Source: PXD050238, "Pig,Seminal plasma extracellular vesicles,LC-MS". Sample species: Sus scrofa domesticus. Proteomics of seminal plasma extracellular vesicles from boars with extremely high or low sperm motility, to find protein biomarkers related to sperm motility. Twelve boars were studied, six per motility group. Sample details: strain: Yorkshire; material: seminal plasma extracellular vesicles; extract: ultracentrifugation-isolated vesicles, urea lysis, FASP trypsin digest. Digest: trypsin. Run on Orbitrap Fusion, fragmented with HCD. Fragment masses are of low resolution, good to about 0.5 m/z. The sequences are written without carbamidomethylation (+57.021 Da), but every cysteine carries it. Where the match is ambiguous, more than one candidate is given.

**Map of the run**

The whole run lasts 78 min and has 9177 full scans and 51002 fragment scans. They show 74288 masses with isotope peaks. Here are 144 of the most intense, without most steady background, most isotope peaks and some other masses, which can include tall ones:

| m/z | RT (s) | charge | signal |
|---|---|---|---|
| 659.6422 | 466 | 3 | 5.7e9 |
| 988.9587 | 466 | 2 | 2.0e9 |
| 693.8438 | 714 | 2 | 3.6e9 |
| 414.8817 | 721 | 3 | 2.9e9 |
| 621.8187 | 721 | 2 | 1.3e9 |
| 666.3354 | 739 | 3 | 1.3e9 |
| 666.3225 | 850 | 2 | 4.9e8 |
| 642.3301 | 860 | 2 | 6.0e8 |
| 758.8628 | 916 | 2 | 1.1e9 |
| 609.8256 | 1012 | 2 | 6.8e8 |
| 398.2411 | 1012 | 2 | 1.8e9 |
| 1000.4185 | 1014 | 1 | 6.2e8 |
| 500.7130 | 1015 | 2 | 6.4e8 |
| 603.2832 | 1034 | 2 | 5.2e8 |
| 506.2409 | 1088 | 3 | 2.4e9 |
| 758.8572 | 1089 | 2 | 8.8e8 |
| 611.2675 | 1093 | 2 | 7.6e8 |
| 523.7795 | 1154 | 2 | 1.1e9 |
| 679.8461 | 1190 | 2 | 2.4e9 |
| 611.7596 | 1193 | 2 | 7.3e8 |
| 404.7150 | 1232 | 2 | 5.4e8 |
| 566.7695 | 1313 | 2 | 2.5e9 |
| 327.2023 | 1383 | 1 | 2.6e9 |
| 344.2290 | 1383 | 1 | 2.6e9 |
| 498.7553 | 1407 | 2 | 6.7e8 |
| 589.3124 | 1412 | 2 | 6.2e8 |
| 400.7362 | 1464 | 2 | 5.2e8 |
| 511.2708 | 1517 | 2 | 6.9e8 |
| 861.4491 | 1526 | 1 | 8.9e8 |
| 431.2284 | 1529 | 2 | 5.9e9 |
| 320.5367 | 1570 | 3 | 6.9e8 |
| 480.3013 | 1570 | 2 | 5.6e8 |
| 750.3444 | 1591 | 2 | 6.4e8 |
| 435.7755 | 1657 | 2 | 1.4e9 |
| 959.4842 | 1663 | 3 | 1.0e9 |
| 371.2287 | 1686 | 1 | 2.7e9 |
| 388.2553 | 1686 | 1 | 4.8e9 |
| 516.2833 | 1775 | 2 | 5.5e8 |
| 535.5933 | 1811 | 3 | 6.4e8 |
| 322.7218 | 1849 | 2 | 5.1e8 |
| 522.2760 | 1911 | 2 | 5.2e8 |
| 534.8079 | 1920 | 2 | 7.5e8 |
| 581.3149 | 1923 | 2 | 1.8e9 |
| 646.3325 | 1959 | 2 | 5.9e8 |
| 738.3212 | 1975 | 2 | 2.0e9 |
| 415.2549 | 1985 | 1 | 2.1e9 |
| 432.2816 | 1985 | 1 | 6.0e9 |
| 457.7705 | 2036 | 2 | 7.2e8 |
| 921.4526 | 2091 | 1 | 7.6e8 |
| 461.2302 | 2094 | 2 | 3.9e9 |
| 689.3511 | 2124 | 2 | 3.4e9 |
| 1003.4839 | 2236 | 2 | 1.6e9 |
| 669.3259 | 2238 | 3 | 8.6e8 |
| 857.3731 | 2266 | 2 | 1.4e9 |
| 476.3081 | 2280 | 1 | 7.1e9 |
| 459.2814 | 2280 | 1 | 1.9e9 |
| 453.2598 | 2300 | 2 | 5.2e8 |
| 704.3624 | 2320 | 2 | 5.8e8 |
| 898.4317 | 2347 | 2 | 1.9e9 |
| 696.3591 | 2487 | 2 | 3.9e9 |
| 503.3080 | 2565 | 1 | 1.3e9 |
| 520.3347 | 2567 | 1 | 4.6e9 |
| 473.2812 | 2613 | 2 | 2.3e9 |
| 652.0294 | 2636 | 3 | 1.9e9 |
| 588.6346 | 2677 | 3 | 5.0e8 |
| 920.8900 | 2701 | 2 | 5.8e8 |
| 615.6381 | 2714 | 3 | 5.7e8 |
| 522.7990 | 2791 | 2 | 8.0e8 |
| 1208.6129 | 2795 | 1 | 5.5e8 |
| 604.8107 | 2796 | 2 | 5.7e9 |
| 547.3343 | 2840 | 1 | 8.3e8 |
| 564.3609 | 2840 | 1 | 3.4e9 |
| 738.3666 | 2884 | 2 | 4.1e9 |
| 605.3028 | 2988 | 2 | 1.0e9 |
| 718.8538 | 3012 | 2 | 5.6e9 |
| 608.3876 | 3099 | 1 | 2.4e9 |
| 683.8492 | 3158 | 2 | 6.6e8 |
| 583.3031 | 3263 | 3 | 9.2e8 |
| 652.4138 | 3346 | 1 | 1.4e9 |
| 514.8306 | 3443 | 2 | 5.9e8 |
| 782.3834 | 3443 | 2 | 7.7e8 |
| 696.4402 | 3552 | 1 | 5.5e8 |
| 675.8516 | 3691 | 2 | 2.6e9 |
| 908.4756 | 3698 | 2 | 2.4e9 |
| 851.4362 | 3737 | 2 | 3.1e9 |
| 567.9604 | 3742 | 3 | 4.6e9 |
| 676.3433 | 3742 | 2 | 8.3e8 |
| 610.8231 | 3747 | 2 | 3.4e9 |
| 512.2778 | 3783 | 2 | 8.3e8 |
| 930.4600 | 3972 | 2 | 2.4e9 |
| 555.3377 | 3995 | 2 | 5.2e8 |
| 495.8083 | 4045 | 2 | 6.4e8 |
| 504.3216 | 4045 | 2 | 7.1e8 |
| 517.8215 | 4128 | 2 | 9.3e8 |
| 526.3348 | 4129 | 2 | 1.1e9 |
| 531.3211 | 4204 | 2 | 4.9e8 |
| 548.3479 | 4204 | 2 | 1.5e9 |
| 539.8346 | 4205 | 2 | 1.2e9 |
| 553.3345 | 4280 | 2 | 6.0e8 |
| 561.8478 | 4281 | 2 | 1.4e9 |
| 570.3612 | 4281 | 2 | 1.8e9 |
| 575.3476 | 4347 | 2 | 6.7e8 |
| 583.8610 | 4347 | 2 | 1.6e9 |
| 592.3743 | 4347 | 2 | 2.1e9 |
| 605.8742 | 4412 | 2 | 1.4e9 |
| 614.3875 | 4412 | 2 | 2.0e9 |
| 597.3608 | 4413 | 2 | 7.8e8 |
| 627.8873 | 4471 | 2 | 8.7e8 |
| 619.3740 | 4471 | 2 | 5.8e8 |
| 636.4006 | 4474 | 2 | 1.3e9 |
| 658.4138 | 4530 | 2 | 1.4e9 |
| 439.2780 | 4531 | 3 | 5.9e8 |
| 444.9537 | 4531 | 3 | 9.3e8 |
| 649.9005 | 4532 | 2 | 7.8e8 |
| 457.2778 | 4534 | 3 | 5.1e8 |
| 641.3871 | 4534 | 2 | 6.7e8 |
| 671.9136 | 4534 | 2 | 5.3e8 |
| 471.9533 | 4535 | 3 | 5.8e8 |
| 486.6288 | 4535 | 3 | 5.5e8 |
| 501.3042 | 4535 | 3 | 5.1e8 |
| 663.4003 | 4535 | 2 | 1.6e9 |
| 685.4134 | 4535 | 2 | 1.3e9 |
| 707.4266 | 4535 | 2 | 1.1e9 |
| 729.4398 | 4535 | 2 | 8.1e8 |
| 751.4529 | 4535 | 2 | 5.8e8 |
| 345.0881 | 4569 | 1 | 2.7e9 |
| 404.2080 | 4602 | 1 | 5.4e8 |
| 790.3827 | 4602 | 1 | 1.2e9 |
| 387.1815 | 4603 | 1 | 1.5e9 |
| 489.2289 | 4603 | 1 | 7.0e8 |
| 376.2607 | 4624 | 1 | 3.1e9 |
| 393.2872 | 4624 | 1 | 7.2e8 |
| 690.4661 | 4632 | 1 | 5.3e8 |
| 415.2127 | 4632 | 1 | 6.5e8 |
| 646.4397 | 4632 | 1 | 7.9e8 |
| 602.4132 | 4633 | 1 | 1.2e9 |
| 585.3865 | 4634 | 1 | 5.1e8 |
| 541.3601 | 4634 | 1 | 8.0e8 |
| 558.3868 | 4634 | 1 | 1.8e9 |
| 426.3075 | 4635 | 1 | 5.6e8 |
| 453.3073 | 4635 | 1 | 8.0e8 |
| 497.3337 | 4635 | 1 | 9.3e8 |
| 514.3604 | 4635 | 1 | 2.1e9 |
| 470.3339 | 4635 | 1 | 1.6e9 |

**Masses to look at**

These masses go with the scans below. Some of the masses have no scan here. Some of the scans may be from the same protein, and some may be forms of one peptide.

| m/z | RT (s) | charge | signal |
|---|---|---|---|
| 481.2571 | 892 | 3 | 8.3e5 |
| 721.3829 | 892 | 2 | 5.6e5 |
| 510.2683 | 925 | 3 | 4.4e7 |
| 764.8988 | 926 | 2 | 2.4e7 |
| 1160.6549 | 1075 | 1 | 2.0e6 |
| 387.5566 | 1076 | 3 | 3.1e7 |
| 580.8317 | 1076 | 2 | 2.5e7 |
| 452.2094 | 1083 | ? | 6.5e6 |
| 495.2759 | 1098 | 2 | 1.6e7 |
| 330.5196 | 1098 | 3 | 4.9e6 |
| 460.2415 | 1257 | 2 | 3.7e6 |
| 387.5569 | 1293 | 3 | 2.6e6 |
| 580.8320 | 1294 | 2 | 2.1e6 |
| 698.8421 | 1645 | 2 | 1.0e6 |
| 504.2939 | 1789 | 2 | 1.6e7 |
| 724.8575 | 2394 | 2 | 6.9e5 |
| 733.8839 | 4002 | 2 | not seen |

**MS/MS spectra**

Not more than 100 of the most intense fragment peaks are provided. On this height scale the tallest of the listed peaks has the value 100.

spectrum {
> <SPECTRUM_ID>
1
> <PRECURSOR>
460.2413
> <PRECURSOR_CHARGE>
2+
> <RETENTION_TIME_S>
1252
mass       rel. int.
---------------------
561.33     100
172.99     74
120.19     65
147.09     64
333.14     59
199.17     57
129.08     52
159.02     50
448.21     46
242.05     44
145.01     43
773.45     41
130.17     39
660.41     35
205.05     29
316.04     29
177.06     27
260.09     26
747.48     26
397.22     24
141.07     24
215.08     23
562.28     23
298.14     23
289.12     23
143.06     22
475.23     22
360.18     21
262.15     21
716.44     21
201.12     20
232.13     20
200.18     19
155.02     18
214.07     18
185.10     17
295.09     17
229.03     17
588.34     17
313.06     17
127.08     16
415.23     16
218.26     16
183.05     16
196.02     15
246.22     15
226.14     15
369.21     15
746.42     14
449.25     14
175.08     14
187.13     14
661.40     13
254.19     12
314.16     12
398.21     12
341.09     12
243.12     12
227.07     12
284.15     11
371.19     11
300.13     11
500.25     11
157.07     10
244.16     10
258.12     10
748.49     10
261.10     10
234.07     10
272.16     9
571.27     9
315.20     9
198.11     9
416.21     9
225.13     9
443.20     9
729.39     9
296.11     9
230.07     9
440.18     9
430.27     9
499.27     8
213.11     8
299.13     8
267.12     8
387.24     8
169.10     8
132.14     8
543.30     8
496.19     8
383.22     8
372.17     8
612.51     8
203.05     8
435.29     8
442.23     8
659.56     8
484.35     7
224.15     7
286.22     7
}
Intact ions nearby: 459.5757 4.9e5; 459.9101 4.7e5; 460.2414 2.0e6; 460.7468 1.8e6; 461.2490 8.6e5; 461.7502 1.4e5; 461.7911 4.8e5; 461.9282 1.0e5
Top hit: DGSVIDSVK
Confidence in the match: 99%
Source protein: GIPC PDZ domain containing family member 2 (GIPC2, A0A4X1UTB4)
Peak annotations: 129.08 [y1-H2O]; 145.01 [a2]; 147.09 [y1]; 155.02 [b2-H2O]; 172.99 [b2]; 232.13 [a3]; 242.05 [b3-H2O]; 246.22 [y2]; 260.09 [b3]; 333.14 [y3]; 430.27 [y4-H2O]; 448.21 [y4]; 449.25 [y4 13C]; 543.30 [y5-H2O]; 561.33 [y5]; 562.28 [y5 13C]; 660.41 [y6]; 661.40 [y6 13C]; 729.39 [y7-H2O]; 747.48 [y7]; 748.49 [y7 13C]; 773.45 [b8]

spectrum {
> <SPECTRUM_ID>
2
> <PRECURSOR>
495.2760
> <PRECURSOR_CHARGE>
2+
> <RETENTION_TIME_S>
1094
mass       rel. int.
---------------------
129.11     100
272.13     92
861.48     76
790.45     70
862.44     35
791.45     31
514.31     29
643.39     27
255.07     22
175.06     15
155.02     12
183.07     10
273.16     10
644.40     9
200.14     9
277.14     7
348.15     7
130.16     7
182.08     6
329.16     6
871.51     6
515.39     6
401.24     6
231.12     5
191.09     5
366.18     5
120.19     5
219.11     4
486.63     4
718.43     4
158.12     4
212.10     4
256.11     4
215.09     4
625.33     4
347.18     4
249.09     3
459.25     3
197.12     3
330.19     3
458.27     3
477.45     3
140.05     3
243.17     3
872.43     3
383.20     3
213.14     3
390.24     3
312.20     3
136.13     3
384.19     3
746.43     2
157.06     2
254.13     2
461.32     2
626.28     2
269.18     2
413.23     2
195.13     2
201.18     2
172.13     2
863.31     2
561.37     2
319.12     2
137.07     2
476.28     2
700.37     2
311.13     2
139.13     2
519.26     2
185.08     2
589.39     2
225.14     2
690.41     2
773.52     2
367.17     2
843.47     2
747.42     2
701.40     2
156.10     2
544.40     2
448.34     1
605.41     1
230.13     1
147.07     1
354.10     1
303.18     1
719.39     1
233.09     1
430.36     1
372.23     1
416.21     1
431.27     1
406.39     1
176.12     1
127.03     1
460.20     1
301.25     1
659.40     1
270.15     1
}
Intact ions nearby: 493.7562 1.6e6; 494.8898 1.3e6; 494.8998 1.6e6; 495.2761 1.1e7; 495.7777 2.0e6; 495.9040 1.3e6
Top hit: KAFEIEPR
Confidence in the match: 99%
Source protein: GIPC PDZ domain containing family member 2 (GIPC2, A0A4X1UTB4)
Peak annotations: 120.19 [imm F]; 158.12 [y1-NH3]; 172.13 [a2]; 175.06 [y1]; 182.08 [b2-H2O]; 183.07 [b2-NH3]; 200.14 [b2]; 254.13 [y2-H2O]; 255.07 [y2-NH3]; 272.13 [y2]; 329.16 [b3-H2O]; 347.18 [b3]; 383.20 [y3-H2O]; 401.24 [y3]; 458.27 [b4-H2O]; 459.25 [b4-NH3]; 460.20 [b4-NH3 13C]; 514.31 [y4]; 515.39 [y4 13C]; 561.37 [a5]; 625.33 [y5-H2O]; 643.39 [y5]; 644.40 [y5 13C]; 718.43 [b6]; 719.39 [b6 13C]; 790.45 [y6]; 791.45 [y6 13C]; 861.48 [y7]; 862.44 [y7 13C]

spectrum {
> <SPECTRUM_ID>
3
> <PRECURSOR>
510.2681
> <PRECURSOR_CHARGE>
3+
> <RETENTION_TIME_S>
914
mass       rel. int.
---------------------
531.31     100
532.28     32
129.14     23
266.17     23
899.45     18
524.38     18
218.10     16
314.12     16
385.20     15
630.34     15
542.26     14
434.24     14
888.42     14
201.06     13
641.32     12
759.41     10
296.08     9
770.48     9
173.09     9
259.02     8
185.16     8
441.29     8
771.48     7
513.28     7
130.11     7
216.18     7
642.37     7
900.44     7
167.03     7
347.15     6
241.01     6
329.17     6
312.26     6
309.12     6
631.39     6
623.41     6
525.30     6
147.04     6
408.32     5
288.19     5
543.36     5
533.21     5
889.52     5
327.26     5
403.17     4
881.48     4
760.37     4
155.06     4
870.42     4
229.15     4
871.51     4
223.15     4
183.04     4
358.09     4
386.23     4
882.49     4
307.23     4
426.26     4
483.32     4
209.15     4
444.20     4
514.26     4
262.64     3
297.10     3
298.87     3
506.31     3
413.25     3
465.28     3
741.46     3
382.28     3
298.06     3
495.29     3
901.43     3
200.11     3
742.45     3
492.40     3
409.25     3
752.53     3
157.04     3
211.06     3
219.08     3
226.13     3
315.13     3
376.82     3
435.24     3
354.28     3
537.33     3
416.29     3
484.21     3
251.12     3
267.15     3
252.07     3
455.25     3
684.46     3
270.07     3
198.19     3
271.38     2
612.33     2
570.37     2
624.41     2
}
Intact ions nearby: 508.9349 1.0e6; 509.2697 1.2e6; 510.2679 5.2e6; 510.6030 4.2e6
Top hit: SKGPATVEEVPSEAK
Confidence in the match: 99%
Source protein: GIPC PDZ domain containing family member 2 (GIPC2, A0A4X1UTB4)
Peak annotations: 129.14 [y1-H2O]; 147.04 [y1]; 201.06 [y2-NH3]; 216.18 [b2]; 218.10 [y2]; 266.17 [y5^2+]; 347.15 [y3]; 434.24 [y4]; 435.24 [y4 13C]; 441.29 [b5]; 513.28 [y5-H2O]; 524.38 [b6-H2O]; 531.31 [y5]; 532.28 [y5 13C]; 542.26 [b6]; 543.36 [b6 13C]; 630.34 [y6]; 631.39 [y6 13C]; 641.32 [b7]; 759.41 [y7]; 760.37 [y7 13C]; 770.48 [b8]; 888.42 [y8]; 889.52 [y8 13C]; 899.45 [b9]; 900.44 [b9 13C]

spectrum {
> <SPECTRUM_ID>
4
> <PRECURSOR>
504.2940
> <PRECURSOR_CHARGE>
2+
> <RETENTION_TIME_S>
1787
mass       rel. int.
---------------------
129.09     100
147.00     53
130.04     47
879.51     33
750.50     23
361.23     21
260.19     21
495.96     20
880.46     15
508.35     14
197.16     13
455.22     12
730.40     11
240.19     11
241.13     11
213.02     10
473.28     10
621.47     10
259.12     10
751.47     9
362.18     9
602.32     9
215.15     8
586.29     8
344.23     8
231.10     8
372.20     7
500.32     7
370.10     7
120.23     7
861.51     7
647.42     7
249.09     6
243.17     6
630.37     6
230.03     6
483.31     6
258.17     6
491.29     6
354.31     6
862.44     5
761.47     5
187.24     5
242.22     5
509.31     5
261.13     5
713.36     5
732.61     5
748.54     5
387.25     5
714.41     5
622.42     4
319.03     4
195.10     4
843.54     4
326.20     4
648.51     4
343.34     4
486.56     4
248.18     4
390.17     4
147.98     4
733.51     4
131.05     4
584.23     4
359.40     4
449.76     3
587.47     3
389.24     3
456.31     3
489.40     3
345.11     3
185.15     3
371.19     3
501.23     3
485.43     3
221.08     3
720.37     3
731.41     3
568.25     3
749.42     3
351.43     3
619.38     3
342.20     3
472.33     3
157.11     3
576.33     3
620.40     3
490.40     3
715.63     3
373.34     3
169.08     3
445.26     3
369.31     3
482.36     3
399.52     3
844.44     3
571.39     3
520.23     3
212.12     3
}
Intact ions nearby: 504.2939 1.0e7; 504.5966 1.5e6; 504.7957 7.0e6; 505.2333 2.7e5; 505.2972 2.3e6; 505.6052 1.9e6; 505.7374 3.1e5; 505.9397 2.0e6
Top hit: KEELFTLK
Confidence in the match: 99%
Source protein: GIPC PDZ domain containing family member 2 (GIPC2, A0A4X1UTB4)
Peak annotations: 129.09 [y1-H2O]; 147.00 [y1]; 240.19 [b2-H2O]; 243.17 [y2-NH3]; 258.17 [b2]; 260.19 [y2]; 344.23 [y3-NH3]; 361.23 [y3]; 370.10 [b3-NH3]; 387.25 [b3]; 482.36 [b4-H2O]; 483.31 [b4-NH3]; 491.29 [y4-NH3]; 500.32 [b4]; 501.23 [b4 13C]; 508.35 [y4]; 509.31 [y4 13C]; 621.47 [y5]; 622.42 [y5 13C]; 630.37 [b5-NH3]; 647.42 [b5]; 730.40 [b6-H2O]; 750.50 [y6]; 751.47 [y6 13C]; 843.54 [b7-H2O]; 879.51 [y7]; 880.46 [y7 13C]

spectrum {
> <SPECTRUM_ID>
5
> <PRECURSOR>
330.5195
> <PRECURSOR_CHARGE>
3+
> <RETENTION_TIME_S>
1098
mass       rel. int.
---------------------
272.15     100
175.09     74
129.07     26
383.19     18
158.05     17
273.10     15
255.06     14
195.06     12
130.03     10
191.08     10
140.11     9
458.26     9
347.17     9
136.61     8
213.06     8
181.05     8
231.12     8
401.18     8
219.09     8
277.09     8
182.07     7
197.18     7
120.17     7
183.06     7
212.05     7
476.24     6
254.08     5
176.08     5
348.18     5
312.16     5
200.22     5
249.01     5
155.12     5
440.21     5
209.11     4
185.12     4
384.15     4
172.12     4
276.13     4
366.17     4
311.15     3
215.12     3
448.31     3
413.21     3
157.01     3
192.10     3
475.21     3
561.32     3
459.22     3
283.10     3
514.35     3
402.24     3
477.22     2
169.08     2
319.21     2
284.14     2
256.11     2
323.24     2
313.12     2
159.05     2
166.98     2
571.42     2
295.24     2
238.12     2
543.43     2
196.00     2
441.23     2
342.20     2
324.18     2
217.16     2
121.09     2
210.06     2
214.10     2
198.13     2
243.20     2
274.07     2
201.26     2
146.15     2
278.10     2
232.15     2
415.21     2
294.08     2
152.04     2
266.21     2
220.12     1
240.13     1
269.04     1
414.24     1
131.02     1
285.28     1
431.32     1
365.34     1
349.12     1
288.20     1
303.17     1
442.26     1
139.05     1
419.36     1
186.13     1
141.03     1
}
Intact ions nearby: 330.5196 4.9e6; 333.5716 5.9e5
Same neutral mass as scan 2, at another charge and at about the same time. The peaks in common include scan 2's b2, b3, y1, y2, y3 and y4.
Top hit: KAFEIEPR
Confidence in the match: 99%
Source protein: GIPC PDZ domain containing family member 2 (GIPC2, A0A4X1UTB4)
Peak annotations: 120.17 [imm F]; 136.61 [y2^2+]; 158.05 [y1-NH3]; 172.12 [a2]; 175.09 [y1]; 200.22 [b2]; 255.06 [y2-NH3]; 272.15 [y2]; 319.21 [a3]; 347.17 [b3]; 383.19 [y3-H2O]; 401.18 [y3]; 402.24 [y3 13C]; 458.26 [b4-H2O]; 459.22 [b4-H2O 13C]; 476.24 [b4]; 477.22 [b4 13C]; 514.35 [y4]

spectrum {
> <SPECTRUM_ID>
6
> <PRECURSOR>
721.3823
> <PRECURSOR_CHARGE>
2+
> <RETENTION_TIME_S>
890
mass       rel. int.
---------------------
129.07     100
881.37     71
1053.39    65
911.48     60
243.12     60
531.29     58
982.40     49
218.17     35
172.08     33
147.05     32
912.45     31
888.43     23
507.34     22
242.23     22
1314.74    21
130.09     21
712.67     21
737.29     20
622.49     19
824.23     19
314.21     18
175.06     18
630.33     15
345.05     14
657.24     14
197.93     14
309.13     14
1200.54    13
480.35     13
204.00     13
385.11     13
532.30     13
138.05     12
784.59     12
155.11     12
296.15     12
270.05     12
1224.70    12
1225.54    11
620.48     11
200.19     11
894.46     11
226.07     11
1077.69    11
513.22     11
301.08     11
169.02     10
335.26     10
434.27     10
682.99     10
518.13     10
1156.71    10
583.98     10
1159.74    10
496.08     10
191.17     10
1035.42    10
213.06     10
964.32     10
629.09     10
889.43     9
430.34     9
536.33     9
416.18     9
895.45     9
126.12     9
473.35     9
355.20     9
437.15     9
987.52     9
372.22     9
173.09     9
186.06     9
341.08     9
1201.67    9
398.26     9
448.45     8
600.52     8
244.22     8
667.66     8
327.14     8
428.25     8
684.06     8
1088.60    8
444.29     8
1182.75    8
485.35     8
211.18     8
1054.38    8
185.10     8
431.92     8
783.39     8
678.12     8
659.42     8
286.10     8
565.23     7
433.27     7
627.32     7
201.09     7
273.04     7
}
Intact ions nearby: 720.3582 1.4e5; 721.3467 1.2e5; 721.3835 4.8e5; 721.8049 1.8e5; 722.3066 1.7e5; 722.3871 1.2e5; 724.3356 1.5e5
Compared with scan 3, the neutral mass is about 87.03 Da lighter. The peaks in common include that scan's y1, y2, y4, y5, y6 and y8.
Top hit: KGPATVEEVPSEAK
Confidence in the match: 99%
Source protein: GIPC PDZ domain containing family member 2 (GIPC2, A0A4X1UTB4)
Peak annotations: 129.07 [y1-H2O]; 147.05 [y1]; 169.02 [b2-NH3]; 186.06 [b2]; 218.17 [y2]; 416.18 [y4-H2O]; 434.27 [y4]; 437.15 [b5-H2O]; 485.35 [y9-H2O^2+]; 513.22 [y5-H2O]; 531.29 [y5]; 532.30 [y5 13C]; 536.33 [b6-H2O]; 630.33 [y6]; 712.67 [precursor-H2O^2+]; 888.43 [y8]; 889.43 [y8 13C]; 894.46 [b9-NH3]; 911.48 [b9]; 912.45 [b9 13C]; 987.52 [y9]; 1088.60 [y10]; 1224.70 [b12]

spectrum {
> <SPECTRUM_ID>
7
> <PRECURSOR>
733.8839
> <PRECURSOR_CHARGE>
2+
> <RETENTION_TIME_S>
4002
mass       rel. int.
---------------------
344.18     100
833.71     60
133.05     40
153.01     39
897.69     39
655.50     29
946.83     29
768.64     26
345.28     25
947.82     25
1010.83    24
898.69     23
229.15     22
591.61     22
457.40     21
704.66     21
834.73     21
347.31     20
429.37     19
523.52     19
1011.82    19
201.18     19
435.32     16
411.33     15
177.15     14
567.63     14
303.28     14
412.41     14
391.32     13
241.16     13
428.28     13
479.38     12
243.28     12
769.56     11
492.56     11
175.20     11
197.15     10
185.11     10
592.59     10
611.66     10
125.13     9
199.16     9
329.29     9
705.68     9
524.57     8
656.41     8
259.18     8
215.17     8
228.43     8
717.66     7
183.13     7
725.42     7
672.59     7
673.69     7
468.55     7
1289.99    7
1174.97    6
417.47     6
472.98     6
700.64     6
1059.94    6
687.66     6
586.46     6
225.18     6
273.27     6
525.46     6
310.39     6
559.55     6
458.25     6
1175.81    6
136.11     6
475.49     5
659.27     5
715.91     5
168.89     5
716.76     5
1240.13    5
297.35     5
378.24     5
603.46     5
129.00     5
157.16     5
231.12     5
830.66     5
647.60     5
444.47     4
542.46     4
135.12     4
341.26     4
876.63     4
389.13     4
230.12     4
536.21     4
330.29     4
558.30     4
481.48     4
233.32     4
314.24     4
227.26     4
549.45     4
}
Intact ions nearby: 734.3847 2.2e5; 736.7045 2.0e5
Top hit: IDDLLELYM(ox)GIR
Confidence in the match: 99%
Source protein: GIPC PDZ domain containing family member 2 (GIPC2, A0A4X1UTB4)
Peak annotations: 136.11 [imm Y]; 175.20 [y1]; 201.18 [a2]; 229.15 [b2]; 344.18 [b3]; 429.37 [a4]; 457.40 [b4]; 458.25 [b4 13C]; 492.56 [y4]; 542.46 [a5]; 655.50 [y5]; 656.41 [y5 13C]; 768.64 [y6]; 769.56 [y6 13C]; 897.69 [y7]; 898.69 [y7 13C]; 1010.83 [y8]; 1011.82 [y8 13C]

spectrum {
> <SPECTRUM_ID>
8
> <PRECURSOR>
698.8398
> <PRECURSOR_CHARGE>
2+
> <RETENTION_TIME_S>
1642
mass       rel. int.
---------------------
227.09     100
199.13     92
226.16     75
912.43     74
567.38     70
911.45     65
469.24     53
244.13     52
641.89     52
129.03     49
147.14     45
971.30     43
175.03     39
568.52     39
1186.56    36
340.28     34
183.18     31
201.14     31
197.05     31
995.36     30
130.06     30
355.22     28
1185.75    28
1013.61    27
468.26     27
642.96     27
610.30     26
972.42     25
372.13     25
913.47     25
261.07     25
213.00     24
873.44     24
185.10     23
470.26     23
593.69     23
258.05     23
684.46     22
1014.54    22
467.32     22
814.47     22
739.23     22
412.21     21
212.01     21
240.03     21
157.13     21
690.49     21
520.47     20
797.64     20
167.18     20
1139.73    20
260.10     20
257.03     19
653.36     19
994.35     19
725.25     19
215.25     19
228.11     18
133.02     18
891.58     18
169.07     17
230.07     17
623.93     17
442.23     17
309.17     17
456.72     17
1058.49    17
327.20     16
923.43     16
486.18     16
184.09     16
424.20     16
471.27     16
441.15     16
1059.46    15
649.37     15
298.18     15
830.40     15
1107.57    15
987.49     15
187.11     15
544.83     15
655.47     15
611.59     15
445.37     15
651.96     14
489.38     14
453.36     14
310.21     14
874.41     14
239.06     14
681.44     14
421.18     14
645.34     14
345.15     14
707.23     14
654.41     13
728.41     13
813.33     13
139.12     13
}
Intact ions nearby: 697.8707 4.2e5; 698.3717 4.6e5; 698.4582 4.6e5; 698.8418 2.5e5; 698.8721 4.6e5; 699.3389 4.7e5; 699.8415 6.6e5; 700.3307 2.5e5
Top hit: CPNNPSCPPLLK
Confidence in the match: 99%
Source protein: E3 ubiquitin-protein ligase TRAF7 (TRAF7, A0A8D1P440)
Peak annotations: 129.03 [y1-H2O]; 133.02 [a1]; 147.14 [y1]; 230.07 [a2]; 240.03 [b2-H2O]; 258.05 [b2]; 260.10 [y2]; 355.22 [y3-H2O or b3-NH3]; 372.13 [b3]; 468.26 [b4-H2O]; 469.24 [b4-NH3]; 486.18 [b4]; 567.38 [y5]; 813.33 [b7-NH3]; 814.47 [y7]; 830.40 [b7]; 911.45 [y8]; 1139.73 [y10]

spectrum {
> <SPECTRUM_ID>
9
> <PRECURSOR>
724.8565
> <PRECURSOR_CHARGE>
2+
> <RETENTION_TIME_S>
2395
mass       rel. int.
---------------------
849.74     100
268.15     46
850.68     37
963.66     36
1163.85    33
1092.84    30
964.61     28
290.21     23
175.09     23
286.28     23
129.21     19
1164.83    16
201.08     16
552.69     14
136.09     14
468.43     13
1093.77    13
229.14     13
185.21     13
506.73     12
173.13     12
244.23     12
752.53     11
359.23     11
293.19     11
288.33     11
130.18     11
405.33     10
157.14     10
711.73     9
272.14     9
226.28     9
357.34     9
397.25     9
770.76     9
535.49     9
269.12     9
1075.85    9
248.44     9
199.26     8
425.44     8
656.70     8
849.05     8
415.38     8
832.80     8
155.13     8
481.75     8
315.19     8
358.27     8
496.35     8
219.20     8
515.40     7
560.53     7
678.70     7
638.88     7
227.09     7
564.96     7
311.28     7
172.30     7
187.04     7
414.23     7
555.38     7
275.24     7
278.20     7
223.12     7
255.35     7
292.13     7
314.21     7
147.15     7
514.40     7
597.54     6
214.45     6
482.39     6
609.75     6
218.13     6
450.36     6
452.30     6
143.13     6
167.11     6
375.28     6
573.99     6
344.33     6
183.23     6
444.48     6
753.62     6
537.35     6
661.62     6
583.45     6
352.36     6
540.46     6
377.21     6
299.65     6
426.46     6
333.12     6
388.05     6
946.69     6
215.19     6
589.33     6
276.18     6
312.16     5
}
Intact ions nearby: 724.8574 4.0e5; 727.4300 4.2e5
Top hit: ATLAENPSLFDDR
Confidence in the match: 99%
Source protein: Proline rich 15 like (PRR15L, A0A8D0JLX6)
Peak annotations: 155.13 [b2-H2O]; 157.14 [y1-H2O]; 173.13 [b2]; 175.09 [y1]; 268.15 [b3-H2O]; 286.28 [b3]; 290.21 [y2]; 357.34 [b4]; 405.33 [y3]; 425.44 [y7^2+]; 468.43 [b5-H2O]; 583.45 [b6-NH3]; 752.53 [y6]; 753.62 [y6 13C]; 849.74 [y7]; 850.68 [y7 13C]; 946.69 [y8-NH3]; 963.66 [y8]; 1092.84 [y9]; 1093.77 [y9 13C]; 1163.85 [y10]; 1164.83 [y10 13C]

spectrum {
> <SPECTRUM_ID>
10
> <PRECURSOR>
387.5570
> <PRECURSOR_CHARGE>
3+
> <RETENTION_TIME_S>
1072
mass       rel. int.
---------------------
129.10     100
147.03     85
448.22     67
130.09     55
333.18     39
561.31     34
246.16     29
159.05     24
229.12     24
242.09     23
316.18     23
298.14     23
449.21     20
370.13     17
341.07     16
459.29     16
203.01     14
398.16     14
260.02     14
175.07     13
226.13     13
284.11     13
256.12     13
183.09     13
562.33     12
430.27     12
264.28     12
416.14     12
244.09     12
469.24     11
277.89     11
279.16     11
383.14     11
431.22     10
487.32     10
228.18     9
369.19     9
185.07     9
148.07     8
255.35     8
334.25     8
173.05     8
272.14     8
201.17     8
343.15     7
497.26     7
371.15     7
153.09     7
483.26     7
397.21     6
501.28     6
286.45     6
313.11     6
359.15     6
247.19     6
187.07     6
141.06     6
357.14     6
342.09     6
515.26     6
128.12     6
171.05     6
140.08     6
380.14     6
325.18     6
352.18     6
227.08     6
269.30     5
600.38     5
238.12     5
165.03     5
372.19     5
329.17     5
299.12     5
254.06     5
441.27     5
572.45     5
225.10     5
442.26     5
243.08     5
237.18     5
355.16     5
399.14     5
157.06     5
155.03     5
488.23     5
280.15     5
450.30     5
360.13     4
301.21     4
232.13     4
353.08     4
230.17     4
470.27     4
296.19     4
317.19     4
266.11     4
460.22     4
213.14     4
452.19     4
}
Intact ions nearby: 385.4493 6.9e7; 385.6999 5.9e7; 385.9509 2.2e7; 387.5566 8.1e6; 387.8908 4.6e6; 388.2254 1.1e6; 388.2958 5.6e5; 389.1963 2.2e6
Relative to scan 1, the neutral mass is about 241.18 Da heavier. The peaks in common include scan 1's y1, y2, y3, y4 and y5. Shifted by that mass: that scan's b3 to 501.28 (b5 here).
Top hit: IKDGSVIDSVK
Confidence in the match: 99%
Source protein: GIPC PDZ domain containing family member 2 (GIPC2, A0A4X1UTB4)
Peak annotations: 129.10 [y1-H2O]; 147.03 [y1]; 228.18 [y2-H2O]; 229.12 [y2-NH3]; 242.09 [b2 or b5-H2O^2+]; 246.16 [y2]; 316.18 [y3-NH3]; 329.17 [a3]; 333.18 [y3]; 448.22 [y4]; 449.21 [y4 13C]; 501.28 [b5]; 561.31 [y5]; 562.33 [y5 13C]; 600.38 [b6]

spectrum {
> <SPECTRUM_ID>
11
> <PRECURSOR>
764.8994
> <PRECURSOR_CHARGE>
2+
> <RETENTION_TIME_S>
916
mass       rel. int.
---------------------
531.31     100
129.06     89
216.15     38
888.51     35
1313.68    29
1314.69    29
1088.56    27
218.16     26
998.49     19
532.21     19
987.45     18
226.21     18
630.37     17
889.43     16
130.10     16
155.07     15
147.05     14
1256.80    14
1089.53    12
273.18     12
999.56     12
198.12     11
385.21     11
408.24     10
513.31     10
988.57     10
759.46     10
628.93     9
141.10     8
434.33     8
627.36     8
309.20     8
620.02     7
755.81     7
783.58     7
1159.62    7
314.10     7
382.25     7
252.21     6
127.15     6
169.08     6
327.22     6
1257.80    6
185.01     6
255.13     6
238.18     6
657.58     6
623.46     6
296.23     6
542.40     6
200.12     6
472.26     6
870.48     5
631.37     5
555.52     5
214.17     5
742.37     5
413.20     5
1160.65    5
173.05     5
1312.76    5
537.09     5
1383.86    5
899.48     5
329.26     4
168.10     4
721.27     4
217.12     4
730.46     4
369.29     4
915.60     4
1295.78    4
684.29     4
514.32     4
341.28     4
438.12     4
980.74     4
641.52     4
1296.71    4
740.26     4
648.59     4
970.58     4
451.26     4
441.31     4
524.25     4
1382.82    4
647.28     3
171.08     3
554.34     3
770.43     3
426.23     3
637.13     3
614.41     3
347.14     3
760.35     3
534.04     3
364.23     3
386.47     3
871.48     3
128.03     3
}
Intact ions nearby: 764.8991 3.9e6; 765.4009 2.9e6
Same neutral mass as scan 3, at another charge and at about the same time. The peaks in common include that scan's y1, y2, y3, y4, y5, y6, y7 and y8.
Top hit: SKGPATVEEVPSEAK
Confidence in the match: 99%
Source protein: GIPC PDZ domain containing family member 2 (GIPC2, A0A4X1UTB4)
Peak annotations: 129.06 [y1-H2O]; 147.05 [y1]; 198.12 [b2-H2O]; 200.12 [y2-H2O]; 216.15 [b2]; 218.16 [y2]; 255.13 [b3-H2O]; 273.18 [b3]; 329.26 [y3-H2O]; 347.14 [y3]; 413.20 [a5]; 434.33 [y4]; 441.31 [b5]; 513.31 [y5-H2O]; 524.25 [b6-H2O]; 531.31 [y5]; 532.21 [y5 13C]; 542.40 [b6]; 623.46 [b7-H2O]; 628.93 [y12^2+]; 630.37 [y6]; 631.37 [y6 13C]; 641.52 [b7]; 759.46 [y7]; 760.35 [y7 13C]; 770.43 [b8]; 870.48 [y8-H2O]; 888.51 [y8]; 889.43 [y8 13C]; 899.48 [b9]; 987.45 [y9]; 988.57 [y9 13C]; 998.49 [b10]; 999.56 [b10 13C]; 1088.56 [y10]; 1089.53 [y10 13C]; 1159.62 [y11]; 1160.65 [y11 13C]; 1256.80 [y12]; 1257.80 [y12 13C]; 1313.68 [y13]; 1314.69 [y13 13C]; 1382.82 [b14]

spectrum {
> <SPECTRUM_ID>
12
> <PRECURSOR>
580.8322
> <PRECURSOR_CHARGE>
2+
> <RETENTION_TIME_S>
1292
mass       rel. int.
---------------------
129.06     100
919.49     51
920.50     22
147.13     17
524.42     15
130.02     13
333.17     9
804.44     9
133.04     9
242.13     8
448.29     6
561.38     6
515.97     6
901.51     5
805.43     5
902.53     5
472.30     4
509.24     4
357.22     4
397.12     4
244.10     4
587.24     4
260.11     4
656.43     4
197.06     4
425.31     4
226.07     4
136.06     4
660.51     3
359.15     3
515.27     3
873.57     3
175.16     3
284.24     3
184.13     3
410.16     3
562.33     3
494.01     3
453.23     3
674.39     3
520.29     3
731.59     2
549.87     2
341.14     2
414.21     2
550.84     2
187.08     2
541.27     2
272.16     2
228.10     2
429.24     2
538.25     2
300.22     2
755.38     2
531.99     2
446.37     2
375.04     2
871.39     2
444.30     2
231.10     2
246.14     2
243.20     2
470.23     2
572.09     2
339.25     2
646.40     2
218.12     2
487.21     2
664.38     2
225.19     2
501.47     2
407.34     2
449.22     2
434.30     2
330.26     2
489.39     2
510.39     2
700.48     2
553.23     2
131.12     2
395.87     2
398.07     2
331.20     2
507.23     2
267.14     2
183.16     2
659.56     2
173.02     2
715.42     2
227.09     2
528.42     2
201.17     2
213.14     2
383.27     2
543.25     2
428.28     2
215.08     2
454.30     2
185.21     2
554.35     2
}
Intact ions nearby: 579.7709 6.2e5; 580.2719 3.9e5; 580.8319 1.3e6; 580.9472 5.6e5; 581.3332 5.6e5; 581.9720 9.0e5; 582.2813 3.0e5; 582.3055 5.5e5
The same neutral mass as scan 10, at another charge, but 4 min later. Recurring here: that scan's y1, y2, y3, y4 and y5.
Top hit: IKDGSVIDSVK
Confidence in the match: 99%
Source protein: GIPC PDZ domain containing family member 2 (GIPC2, A0A4X1UTB4)
Peak annotations: 129.06 [y1-H2O]; 147.13 [y1]; 225.19 [b2-NH3]; 242.13 [b2]; 246.14 [y2]; 333.17 [y3]; 339.25 [b3-H2O]; 357.22 [b3]; 414.21 [b4]; 448.29 [y4]; 449.22 [y4 13C]; 524.42 [y10^2+]; 561.38 [y5]; 562.33 [y5 13C]; 804.44 [y8]; 805.43 [y8 13C]; 901.51 [y9-H2O]; 919.49 [y9]; 920.50 [y9 13C]

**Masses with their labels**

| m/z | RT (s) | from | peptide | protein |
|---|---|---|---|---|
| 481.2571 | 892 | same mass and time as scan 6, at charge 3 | KGPATVEEVPSEAK | GIPC2 |
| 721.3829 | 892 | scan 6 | KGPATVEEVPSEAK | GIPC2 |
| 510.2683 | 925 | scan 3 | SKGPATVEEVPSEAK | GIPC2 |
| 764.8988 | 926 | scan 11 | SKGPATVEEVPSEAK | GIPC2 |
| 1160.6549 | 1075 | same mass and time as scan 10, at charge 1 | IKDGSVIDSVK | GIPC2 |
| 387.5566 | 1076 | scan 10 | IKDGSVIDSVK | GIPC2 |
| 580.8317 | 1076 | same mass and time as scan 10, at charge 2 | IKDGSVIDSVK | GIPC2 |
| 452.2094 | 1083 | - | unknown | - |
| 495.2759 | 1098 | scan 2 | KAFEIEPR | GIPC2 |
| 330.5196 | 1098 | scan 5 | KAFEIEPR | GIPC2 |
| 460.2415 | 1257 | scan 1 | DGSVIDSVK | GIPC2 |
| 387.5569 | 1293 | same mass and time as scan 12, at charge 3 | IKDGSVIDSVK | GIPC2 |
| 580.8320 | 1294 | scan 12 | IKDGSVIDSVK | GIPC2 |
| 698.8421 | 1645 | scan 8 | CPNNPSCPPLLK | TRAF7 |
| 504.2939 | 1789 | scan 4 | KEELFTLK | GIPC2 |
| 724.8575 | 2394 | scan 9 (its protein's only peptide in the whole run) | ATLAENPSLFDDR | PRR15L (rests on one peptide) |
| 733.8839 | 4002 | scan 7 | IDDLLELYM(ox)GIR | GIPC2 |

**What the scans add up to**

- Scans 1, 2, 3, 4, 5, 6, 7, 10, 11 and 12: 7 peptides of GIPC PDZ domain containing family member 2 (GIPC2, A0A4X1UTB4). These scans cover residues 144-154, 187-194, 200-207, 229-243 and 250-261 of its 314 residues.